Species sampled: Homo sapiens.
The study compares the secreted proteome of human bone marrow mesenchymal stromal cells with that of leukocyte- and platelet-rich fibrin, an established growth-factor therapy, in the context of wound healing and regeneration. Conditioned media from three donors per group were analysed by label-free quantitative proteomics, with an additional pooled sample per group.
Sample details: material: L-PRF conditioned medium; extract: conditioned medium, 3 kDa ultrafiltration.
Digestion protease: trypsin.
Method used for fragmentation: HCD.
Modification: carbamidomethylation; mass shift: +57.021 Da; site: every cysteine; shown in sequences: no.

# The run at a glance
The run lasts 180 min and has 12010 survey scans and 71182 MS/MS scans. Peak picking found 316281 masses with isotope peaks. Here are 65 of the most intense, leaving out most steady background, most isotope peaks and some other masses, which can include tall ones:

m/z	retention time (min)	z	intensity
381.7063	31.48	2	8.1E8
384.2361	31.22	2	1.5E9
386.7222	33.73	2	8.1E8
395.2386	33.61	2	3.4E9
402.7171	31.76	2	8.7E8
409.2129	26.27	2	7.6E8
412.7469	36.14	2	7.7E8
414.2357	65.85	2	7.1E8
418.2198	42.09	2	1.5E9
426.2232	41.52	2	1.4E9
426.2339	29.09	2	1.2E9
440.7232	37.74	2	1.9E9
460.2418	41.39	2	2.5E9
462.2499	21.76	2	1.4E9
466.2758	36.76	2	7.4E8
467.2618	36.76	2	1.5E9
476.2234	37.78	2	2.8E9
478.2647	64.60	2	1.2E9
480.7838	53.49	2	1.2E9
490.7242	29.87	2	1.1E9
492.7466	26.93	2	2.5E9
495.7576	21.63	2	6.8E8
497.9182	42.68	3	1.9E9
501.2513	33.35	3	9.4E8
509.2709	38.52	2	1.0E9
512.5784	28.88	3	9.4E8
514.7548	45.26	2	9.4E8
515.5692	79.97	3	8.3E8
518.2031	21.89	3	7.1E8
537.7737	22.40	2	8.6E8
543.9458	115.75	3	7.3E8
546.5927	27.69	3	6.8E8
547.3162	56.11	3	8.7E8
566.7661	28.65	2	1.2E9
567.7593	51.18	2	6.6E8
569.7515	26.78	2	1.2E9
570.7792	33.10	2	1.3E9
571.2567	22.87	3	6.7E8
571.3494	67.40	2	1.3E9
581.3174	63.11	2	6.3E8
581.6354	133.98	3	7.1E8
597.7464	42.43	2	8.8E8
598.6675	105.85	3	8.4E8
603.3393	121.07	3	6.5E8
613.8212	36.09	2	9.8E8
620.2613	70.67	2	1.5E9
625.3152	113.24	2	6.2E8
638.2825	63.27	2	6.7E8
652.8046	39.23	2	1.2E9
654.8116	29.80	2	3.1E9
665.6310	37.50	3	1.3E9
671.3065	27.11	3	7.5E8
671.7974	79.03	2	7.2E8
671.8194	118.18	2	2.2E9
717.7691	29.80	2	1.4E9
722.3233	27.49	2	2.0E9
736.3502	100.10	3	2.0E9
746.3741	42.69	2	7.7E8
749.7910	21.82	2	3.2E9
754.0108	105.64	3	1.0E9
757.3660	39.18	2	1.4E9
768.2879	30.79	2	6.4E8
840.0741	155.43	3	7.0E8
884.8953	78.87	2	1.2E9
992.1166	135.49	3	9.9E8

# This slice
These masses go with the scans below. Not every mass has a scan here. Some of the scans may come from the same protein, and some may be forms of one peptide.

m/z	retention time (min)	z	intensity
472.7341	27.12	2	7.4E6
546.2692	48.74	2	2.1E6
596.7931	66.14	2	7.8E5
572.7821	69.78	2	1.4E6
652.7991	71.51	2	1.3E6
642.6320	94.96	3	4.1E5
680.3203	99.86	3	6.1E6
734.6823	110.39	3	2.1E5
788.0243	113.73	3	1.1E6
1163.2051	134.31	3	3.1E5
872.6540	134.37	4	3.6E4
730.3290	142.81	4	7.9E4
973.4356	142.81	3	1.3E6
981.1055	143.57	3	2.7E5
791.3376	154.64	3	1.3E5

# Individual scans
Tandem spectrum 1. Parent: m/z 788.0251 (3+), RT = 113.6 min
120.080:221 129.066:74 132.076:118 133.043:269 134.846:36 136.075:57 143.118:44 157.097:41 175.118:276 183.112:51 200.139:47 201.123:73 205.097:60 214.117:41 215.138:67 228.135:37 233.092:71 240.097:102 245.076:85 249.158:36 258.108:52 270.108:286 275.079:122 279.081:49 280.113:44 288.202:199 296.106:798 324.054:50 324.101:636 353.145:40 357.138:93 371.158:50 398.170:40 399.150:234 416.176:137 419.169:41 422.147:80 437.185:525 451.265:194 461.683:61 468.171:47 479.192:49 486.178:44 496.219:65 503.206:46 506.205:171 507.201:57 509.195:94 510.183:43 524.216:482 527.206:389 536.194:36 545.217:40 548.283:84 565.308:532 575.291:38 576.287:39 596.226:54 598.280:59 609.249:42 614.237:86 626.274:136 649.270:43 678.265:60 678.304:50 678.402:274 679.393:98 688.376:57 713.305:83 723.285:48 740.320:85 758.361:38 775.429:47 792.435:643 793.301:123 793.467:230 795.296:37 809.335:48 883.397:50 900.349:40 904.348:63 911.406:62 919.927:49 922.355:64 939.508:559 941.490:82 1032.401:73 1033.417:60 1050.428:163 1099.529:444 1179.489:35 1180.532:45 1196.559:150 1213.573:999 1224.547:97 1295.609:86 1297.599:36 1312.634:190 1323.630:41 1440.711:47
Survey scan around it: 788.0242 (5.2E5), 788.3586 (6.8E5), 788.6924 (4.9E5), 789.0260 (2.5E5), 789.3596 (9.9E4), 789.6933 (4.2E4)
Best hit: CYLSPGDEQVNCFNINYLR (very high, 99%)
Labelled peaks: 175.118 y1, 288.202 y2, 451.265 y3, 565.308 y4, 792.435 y6, 939.508 y7, 1099.529 y8, 1213.573 y9, 1312.634 y10, 1440.711 y11, 919.927 y15^2, 324.101 b2, 437.185 b3, 524.216 b4, 922.355 b8, 1050.428 b9, 548.283 y4-NH3, 1196.559 y9-NH3, 1295.609 y10-NH3, 911.406 y15-NH3^2, 419.169 b3-H2O, 506.205 b4-H2O, 904.348 b8-H2O, 1032.401 b9-H2O, 133.043 a1, 296.106 a2, 496.219 a4, 183.112 int(LS-H2O), 200.139 int(QV-CO), 201.123 int(LS), 214.117 int(VN), 228.135 int(QV), 240.097 int(EQ-H2O), 245.076 int(DE), 258.108 int(EQ), 270.108 int(PGD), 275.079 int(NC), 357.138 int(SPGD), 399.150 int(PGDE), 422.147 int(NCF), 527.206 int(PGDEQ), 536.194 int(NCFN), 626.274 int(PGDEQV), 120.080 immonium F, 136.075 immonium Y

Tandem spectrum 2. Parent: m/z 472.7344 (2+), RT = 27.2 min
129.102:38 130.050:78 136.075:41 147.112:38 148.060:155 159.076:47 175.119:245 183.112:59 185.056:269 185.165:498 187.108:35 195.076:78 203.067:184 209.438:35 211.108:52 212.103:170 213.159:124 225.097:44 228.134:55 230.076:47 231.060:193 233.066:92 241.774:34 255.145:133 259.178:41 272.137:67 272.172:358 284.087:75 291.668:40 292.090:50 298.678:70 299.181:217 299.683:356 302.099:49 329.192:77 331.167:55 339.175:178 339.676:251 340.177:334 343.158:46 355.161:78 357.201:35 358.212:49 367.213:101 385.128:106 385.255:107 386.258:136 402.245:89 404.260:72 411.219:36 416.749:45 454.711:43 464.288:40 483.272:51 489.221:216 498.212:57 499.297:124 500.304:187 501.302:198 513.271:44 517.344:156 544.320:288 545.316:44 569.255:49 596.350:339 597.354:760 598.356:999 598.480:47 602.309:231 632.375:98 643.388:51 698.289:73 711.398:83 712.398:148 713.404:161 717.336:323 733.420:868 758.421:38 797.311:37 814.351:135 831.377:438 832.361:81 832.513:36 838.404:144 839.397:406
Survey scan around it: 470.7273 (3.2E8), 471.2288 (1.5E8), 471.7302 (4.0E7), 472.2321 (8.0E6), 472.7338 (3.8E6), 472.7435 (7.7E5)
Best hit: INDLCGPR (very high, 99%)
Labelled peaks: 175.119 y1, 272.172 y2, 329.192 y3, 489.221 y4, 602.309 y5, 717.336 y6, 831.377 y7, 228.134 b2, 343.158 b3, 255.145 y2-NH3, 814.351 y7-NH3, 211.108 b2-NH3

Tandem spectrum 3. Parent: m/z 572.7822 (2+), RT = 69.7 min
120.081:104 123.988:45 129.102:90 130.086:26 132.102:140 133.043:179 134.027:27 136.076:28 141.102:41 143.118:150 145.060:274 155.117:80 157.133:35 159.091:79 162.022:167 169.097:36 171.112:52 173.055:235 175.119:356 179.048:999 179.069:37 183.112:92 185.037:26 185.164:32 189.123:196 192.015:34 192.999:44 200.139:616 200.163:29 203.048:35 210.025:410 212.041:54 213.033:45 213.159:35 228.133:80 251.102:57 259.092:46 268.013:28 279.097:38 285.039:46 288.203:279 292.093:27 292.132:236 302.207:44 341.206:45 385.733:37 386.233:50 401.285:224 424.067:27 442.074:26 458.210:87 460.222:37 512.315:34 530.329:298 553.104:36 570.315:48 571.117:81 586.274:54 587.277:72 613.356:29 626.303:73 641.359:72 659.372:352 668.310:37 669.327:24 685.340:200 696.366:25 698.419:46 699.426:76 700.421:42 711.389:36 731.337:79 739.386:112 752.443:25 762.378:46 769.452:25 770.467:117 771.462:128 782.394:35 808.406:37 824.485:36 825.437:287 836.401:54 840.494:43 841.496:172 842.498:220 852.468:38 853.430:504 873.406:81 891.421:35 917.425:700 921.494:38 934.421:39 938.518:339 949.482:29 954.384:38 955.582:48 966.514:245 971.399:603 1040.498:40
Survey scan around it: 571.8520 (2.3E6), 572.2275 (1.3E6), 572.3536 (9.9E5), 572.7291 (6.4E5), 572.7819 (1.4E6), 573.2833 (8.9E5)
Best hit: NIWRDPALC (very high, 99%)
Labelled peaks: 179.048 y1, 292.132 y2, 460.222 y4, 917.425 y7, 228.133 b2, 570.315 b4, 685.340 b5, 782.394 b6, 853.430 b7, 966.514 b8, 668.310 b5-NH3, 836.401 b7-NH3, 949.482 b8-NH3, 200.139 a2, 825.437 a7, 938.518 a8, 458.210 int(WRD), 133.043 immonium C(cam), 159.091 immonium W

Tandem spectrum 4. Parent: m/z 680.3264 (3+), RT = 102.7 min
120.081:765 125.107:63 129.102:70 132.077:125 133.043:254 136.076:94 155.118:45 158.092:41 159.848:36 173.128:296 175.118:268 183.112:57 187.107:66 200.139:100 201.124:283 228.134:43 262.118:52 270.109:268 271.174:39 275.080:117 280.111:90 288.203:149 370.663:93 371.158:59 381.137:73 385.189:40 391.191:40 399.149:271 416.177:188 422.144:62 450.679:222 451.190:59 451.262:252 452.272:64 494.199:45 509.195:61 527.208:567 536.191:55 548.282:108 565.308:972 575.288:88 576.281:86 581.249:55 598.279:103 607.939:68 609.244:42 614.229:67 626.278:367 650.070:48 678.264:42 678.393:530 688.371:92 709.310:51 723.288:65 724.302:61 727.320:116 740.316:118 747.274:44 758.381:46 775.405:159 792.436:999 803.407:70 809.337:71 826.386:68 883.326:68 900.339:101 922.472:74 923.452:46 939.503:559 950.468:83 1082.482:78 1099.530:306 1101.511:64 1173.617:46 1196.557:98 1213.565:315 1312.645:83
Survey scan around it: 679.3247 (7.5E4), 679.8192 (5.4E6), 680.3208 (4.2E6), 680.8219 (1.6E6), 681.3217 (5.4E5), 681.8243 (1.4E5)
Compared with scan 1, this peptide measures about 323.10 Da lighter. Shared peaks include that scan's y2, y3, y4, y6, y7, y8, y9 and y10. Moved by the same mass: that scan's b4 to 201.124 (b2 here), b9 to 727.320 (b7 here).
Best hit: LSPGDEQVNCFNINYLR (very high, 99%)
Labelled peaks: 175.118 y1, 288.203 y2, 451.262 y3, 565.308 y4, 678.393 y5, 792.436 y6, 939.503 y7, 1099.530 y8, 1213.565 y9, 1312.645 y10, 201.124 b2, 727.320 b7, 826.386 b8, 158.092 y1-NH3, 271.174 y2-NH3, 548.282 y4-NH3, 775.405 y6-NH3, 922.472 y7-NH3, 1196.557 y9-NH3, 183.112 b2-H2O, 581.249 b6-H2O, 709.310 b7-H2O, 173.128 a2, 200.139 int(QV-CO), 228.134 int(QV), 262.118 int(FN), 270.109 int(PGD), 275.080 int(NC), 399.149 int(PGDE), 527.208 int(PGDEQ), 536.191 int(NCFN), 626.278 int(PGDEQV), 120.081 immonium F, 133.043 immonium C(cam), 136.076 immonium Y

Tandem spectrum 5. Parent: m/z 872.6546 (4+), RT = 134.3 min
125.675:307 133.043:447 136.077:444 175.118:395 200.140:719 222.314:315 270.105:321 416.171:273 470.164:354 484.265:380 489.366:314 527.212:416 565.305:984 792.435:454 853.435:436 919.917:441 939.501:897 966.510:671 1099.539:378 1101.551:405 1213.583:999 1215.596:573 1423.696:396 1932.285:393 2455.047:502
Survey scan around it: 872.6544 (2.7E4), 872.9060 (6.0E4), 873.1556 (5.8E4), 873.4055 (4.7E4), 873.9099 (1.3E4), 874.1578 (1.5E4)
Against scan 1, the neutral mass is about 1125.54 Da heavier. Recurring here: scan 1's y1, y4, y6, y7, y8, y9 and y15^2.
Best hit: NIWRDPALCCYLSPGDEQVNCFNINYLR (high, 90%)
Labelled peaks: 175.118 y1, 565.305 y4, 792.435 y6, 939.501 y7, 1099.539 y8, 1213.583 y9, 919.917 y15^2, 853.435 b7, 966.510 b8, 1423.696 y11-NH3, 200.140 a2, 270.105 int(PGD), 527.212 int(PGDEQ), 133.043 immonium C(cam), 136.077 immonium Y

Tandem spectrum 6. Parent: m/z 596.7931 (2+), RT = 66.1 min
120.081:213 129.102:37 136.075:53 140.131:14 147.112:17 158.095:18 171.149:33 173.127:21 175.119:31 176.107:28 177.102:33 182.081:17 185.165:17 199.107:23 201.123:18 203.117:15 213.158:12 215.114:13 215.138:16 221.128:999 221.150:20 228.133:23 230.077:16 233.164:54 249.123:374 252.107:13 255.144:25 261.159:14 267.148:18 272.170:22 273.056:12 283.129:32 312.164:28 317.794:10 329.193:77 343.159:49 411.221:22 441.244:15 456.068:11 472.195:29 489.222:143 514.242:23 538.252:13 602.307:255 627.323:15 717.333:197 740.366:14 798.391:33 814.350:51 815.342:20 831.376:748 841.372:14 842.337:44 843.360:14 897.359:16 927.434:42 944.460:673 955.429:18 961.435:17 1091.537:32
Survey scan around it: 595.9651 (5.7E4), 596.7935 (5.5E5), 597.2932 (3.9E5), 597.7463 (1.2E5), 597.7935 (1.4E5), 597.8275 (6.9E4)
Compared with scan 2, the neutral mass is about 248.12 Da heavier. The peaks in common include scan 2's y1, y2, y3, y4, y5, y6 and y7.
Best hit: TFINDLCGPR (very high, 99%)
Labelled peaks: 175.119 y1, 272.170 y2, 329.193 y3, 489.222 y4, 602.307 y5, 717.333 y6, 831.376 y7, 944.460 y8, 1091.537 y9, 249.123 b2, 158.095 y1-NH3, 255.144 y2-NH3, 312.164 y3-NH3, 472.195 y4-NH3, 814.350 y7-NH3, 927.434 y8-NH3, 221.128 a2, 228.133 int(IN), 230.077 int(ND), 233.164 int(FI-CO), 261.159 int(FI), 343.159 int(IND), 120.081 immonium F

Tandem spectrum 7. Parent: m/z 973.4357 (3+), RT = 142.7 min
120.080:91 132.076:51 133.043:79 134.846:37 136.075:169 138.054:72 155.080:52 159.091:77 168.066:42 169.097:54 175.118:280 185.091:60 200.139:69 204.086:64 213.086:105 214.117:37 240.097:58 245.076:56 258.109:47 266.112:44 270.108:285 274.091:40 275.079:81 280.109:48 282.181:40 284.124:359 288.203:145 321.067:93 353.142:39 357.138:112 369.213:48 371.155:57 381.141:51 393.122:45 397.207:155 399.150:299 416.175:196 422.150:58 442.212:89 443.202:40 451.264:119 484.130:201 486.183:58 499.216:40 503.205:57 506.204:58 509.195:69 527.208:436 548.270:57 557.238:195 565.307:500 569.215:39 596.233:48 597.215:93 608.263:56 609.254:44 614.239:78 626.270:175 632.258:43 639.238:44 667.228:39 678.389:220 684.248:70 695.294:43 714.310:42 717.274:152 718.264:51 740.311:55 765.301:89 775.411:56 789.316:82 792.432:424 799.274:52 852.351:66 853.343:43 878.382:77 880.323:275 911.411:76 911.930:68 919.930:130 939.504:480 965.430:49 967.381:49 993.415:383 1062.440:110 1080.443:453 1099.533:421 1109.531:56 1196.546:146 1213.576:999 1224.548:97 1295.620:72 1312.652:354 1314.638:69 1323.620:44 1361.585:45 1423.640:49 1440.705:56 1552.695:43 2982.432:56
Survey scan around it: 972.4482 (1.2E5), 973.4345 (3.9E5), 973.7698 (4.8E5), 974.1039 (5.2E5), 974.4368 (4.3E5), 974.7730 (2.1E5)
Relative to scan 1, this peptide measures about 556.23 Da heavier. Recurring here: scan 1's y4, y6, y7, y8, y9, y10, y11 and y15^2. Moved by the same mass: scan 1's b2 to 880.323 (b7 here), b3 to 993.415 (b8 here), b4 to 1080.443 (b9 here).
Best hit: DPALCCYLSPGDEQVNCFNINYLR (very high, 99%)
Labelled peaks: 175.118 y1, 288.203 y2, 451.264 y3, 565.307 y4, 678.389 y5, 792.432 y6, 939.504 y7, 1099.533 y8, 1213.576 y9, 1312.652 y10, 1440.705 y11, 919.930 y15^2, 213.086 b2, 284.124 b3, 397.207 b4, 557.238 b5, 717.274 b6, 880.323 b7, 993.415 b8, 1080.443 b9, 775.411 y6-NH3, 1196.546 y9-NH3, 1295.620 y10-NH3, 911.411 y15-NH3^2, 266.112 b3-H2O, 1062.440 b9-H2O, 185.091 a2, 369.213 a4, 155.080 int(PG), 169.097 int(PA), 214.117 int(VN), 240.097 int(EQ-H2O), 245.076 int(DE), 258.109 int(EQ), 270.108 int(PGD), 275.079 int(NC), 282.181 int(PAL), 321.067 int(CC), 357.138 int(SPGD), 399.150 int(PGDE), 422.150 int(NCF), 442.212 int(PALC), 484.130 int(CCY), 527.208 int(PGDEQ), 597.215 int(LCCY), 765.301 int(PALCCY), 120.080 immonium F, 133.043 immonium C(cam), 136.075 immonium Y

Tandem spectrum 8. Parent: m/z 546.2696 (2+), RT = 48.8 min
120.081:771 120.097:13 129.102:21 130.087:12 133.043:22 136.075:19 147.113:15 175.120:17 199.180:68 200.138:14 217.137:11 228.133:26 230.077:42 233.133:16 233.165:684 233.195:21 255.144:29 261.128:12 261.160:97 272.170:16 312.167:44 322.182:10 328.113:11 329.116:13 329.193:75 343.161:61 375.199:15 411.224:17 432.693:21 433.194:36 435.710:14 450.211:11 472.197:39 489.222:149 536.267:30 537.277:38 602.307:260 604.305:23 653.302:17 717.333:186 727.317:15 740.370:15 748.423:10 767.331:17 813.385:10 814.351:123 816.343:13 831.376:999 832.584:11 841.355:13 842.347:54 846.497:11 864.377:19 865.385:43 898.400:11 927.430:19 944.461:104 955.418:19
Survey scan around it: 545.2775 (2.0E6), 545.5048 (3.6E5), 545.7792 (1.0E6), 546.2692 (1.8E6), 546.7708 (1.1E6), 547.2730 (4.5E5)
Compared with scan 6, this peptide measures about 101.05 Da lighter. The peaks in common include that scan's y1, y2, y3, y4, y5, y6, y7 and y8.
Best hit: FINDLCGPR (very high, 99%)
Labelled peaks: 175.120 y1, 272.170 y2, 329.193 y3, 489.222 y4, 602.307 y5, 717.333 y6, 831.376 y7, 944.461 y8, 261.160 b2, 375.199 b3, 255.144 y2-NH3, 312.167 y3-NH3, 472.197 y4-NH3, 814.351 y7-NH3, 927.430 y8-NH3, 233.165 a2, 200.138 int(IN-CO), 228.133 int(IN), 230.077 int(ND), 343.161 int(IND), 120.081 immonium F, 133.043 immonium C(cam)

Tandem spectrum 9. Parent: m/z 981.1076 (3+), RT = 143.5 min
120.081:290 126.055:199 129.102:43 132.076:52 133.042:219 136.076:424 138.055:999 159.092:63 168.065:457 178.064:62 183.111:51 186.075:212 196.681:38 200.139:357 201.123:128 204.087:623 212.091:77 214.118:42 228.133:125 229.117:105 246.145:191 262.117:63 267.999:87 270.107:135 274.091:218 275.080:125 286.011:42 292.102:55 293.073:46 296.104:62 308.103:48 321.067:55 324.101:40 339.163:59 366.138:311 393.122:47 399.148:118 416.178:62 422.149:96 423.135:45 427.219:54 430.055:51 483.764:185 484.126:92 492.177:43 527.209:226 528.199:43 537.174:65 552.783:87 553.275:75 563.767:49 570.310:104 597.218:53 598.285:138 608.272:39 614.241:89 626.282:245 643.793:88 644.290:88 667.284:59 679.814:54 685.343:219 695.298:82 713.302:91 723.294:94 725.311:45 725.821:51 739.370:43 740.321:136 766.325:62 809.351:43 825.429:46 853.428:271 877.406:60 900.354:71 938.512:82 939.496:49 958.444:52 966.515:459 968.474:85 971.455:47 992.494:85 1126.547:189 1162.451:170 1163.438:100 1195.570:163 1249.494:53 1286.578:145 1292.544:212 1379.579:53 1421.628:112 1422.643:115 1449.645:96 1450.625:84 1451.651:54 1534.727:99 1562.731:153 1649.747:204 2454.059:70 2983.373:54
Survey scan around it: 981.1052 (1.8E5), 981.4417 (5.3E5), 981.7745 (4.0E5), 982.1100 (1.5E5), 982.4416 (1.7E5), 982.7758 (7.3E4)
Against scan 5, the neutral mass is about 546.29 Da lighter. Recurring here: that scan's b7 and b8. Shifted by that mass: that scan's y6 to 246.145 (y2 here), y9 to 667.284 (y5 here).
Best hit: NIWRDPALCCYLSPGDEQVNCFNI (very high, 99%)
Labelled peaks: 246.145 y2, 667.284 y5, 1292.544 y11, 1379.579 y12, 228.133 b2, 570.310 b4, 685.343 b5, 853.428 b7, 427.219 b7^2, 966.515 b8, 483.764 b8^2, 1126.547 b9, 563.767 b9^2, 1286.578 b10, 643.793 b10^2, 1449.645 b11, 725.311 b11^2, 1562.731 b12, 1649.747 b13, 229.117 y2-NH3, 200.139 a2, 1534.727 a12, 270.107 int(PGD), 399.148 int(PGDE), 422.149 int(NCF), 527.209 int(PGDEQ), 597.218 int(LCCY), 120.081 immonium F, 133.042 immonium C(cam), 136.076 immonium Y, 159.092 immonium W, 644.290 b10^2 isotope

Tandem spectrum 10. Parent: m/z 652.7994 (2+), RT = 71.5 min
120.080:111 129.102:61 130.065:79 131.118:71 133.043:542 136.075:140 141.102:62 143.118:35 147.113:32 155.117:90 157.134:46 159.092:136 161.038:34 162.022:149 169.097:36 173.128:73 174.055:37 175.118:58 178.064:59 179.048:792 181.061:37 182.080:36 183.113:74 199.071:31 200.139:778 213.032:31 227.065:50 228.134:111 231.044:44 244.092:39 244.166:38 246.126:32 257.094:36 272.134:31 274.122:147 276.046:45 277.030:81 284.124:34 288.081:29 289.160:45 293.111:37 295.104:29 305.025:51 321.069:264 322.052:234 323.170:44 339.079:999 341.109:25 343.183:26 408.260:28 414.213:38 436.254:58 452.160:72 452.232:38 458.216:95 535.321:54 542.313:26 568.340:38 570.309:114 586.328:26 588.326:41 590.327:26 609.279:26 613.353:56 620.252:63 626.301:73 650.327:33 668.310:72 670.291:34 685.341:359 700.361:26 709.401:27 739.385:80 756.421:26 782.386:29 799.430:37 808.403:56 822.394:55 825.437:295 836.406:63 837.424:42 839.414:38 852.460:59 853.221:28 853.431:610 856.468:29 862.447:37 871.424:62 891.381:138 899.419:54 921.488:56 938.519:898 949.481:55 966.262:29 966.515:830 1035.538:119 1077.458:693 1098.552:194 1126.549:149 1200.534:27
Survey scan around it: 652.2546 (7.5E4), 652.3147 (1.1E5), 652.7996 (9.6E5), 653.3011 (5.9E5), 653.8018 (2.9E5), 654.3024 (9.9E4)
Compared with scan 3, this peptide measures about 160.03 Da heavier. Recurring here: scan 3's b2, b4, b5, b6, b7, b8 and y1. Moved by the same mass: that scan's y2 to 452.160 (y3 here), y4 to 620.252 (y5 here), y7 to 1077.458 (y8 here).
Best hit: NIWRDPALCC (very high, 99%)
Labelled peaks: 179.048 y1, 339.079 y2, 452.160 y3, 620.252 y5, 891.381 y7, 1077.458 y8, 228.134 b2, 414.213 b3, 570.309 b4, 685.341 b5, 782.386 b6, 853.431 b7, 966.515 b8, 1126.549 b9, 161.038 y1-H2O, 321.069 y2-H2O, 668.310 b5-NH3, 836.406 b7-NH3, 949.481 b8-NH3, 200.139 a2, 825.437 a7, 938.519 a8, 1098.552 a9, 141.102 int(PA-CO), 169.097 int(PA), 246.126 int(LC-CO), 272.134 int(RD), 274.122 int(LC), 284.124 int(DPA), 458.216 int(WRD), 133.043 immonium C(cam), 159.092 immonium W

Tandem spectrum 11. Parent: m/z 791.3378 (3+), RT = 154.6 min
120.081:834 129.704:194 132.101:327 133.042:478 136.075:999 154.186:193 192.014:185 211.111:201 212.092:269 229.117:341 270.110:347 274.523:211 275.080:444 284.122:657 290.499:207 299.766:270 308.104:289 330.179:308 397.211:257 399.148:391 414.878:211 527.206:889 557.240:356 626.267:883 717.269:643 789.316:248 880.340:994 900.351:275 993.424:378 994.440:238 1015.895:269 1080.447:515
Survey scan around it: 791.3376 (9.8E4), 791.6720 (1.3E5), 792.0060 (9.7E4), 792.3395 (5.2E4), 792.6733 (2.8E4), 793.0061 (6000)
Compared with scan 7, this peptide measures about 546.29 Da lighter. Recurring here: that scan's b3, b4, b5, b6, b7, b8 and b9.
Best hit: DPALCCYLSPGDEQVNCFNI (high, 90%)
Labelled peaks: 132.101 y1, 284.122 b3, 397.211 b4, 557.240 b5, 717.269 b6, 880.340 b7, 993.424 b8, 1080.447 b9, 229.117 y2-NH3, 270.110 int(PGD), 275.080 int(NC), 308.104 int(CF), 120.081 immonium F, 133.042 immonium C(cam), 136.075 immonium Y

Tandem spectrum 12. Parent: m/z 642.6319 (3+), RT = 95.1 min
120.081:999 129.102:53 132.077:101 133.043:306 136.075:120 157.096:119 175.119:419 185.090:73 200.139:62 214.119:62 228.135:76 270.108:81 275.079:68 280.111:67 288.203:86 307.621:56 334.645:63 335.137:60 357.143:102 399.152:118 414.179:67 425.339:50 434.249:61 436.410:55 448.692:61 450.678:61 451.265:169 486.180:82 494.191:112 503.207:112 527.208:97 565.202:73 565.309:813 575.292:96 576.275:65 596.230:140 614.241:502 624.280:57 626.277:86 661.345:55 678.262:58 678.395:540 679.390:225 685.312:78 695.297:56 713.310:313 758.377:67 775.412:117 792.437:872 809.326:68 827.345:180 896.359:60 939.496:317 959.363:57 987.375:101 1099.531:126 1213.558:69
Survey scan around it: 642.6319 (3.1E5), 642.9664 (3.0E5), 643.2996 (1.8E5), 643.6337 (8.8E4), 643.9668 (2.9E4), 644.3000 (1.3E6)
Compared with scan 4, this peptide measures about 113.08 Da lighter. Recurring here: that scan's y2, y3, y4, y5, y6, y7, y8 and y9. Moved by the same mass: that scan's b7 to 614.241 (b6 here), b8 to 713.310 (b7 here).
Best hit: SPGDEQVNCFNINYLR (very high, 98%)
Labelled peaks: 175.119 y1, 288.203 y2, 451.265 y3, 565.309 y4, 678.395 y5, 792.437 y6, 939.496 y7, 1099.531 y8, 1213.558 y9, 185.090 b2, 357.143 b4, 486.180 b5, 614.241 b6, 713.310 b7, 827.345 b8, 987.375 b9, 775.412 y6-NH3, 596.230 b6-H2O, 695.297 b7-H2O, 157.096 a2, 214.119 a3, 685.312 a7, 200.139 int(QV-CO), 228.135 int(QV), 270.108 int(PGD), 275.079 int(NC), 399.152 int(PGDE), 527.208 int(PGDEQ), 626.277 int(PGDEQV), 120.081 immonium F, 133.043 immonium C(cam), 136.075 immonium Y

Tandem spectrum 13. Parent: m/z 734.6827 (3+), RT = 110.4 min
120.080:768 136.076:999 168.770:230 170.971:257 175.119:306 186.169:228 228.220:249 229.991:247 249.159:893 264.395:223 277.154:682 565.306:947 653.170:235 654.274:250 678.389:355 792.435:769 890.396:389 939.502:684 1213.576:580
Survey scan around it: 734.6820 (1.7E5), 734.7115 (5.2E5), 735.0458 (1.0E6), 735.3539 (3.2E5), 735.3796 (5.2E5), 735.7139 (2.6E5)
Relative to scan 1, this peptide measures about 160.03 Da lighter. Shared peaks include that scan's y1, y4, y6, y7 and y9. Moved by the same mass: scan 1's b3 to 277.154 (b2 here).
Best hit: YLSPGDEQVNCFNINYLR (high, 90%)
Labelled peaks: 175.119 y1, 565.306 y4, 678.389 y5, 792.435 y6, 939.502 y7, 1213.576 y9, 277.154 b2, 249.159 a2, 120.080 immonium F, 136.076 immonium Y

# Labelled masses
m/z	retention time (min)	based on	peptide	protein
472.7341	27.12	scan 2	INDLCGPR	ECM1
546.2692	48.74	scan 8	FINDLCGPR	ECM1
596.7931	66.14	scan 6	TFINDLCGPR	ECM1
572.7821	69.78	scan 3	NIWRDPALC	ECM1
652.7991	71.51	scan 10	NIWRDPALCC	ECM1
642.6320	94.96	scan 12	SPGDEQVNCFNINYLR	ECM1
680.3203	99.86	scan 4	LSPGDEQVNCFNINYLR	ECM1
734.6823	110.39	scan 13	YLSPGDEQVNCFNINYLR	ECM1
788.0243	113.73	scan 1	CYLSPGDEQVNCFNINYLR	ECM1
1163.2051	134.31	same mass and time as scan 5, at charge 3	NIWRDPALCCYLSPGDEQVNCFNINYLR	ECM1
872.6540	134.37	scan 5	NIWRDPALCCYLSPGDEQVNCFNINYLR	ECM1
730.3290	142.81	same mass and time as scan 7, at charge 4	DPALCCYLSPGDEQVNCFNINYLR	ECM1
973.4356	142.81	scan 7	DPALCCYLSPGDEQVNCFNINYLR	ECM1
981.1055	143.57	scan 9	NIWRDPALCCYLSPGDEQVNCFNI	ECM1
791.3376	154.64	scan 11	DPALCCYLSPGDEQVNCFNI	ECM1

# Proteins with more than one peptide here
- Scans 1, 2, 3, 4, 5, 6, 7, 8, 9, 10, 11, 12 and 13: 13 peptides of Extracellular matrix protein 1 (ECM1, Q16610). These scans cover residues 467-476 and 478-505 of its 540 residues.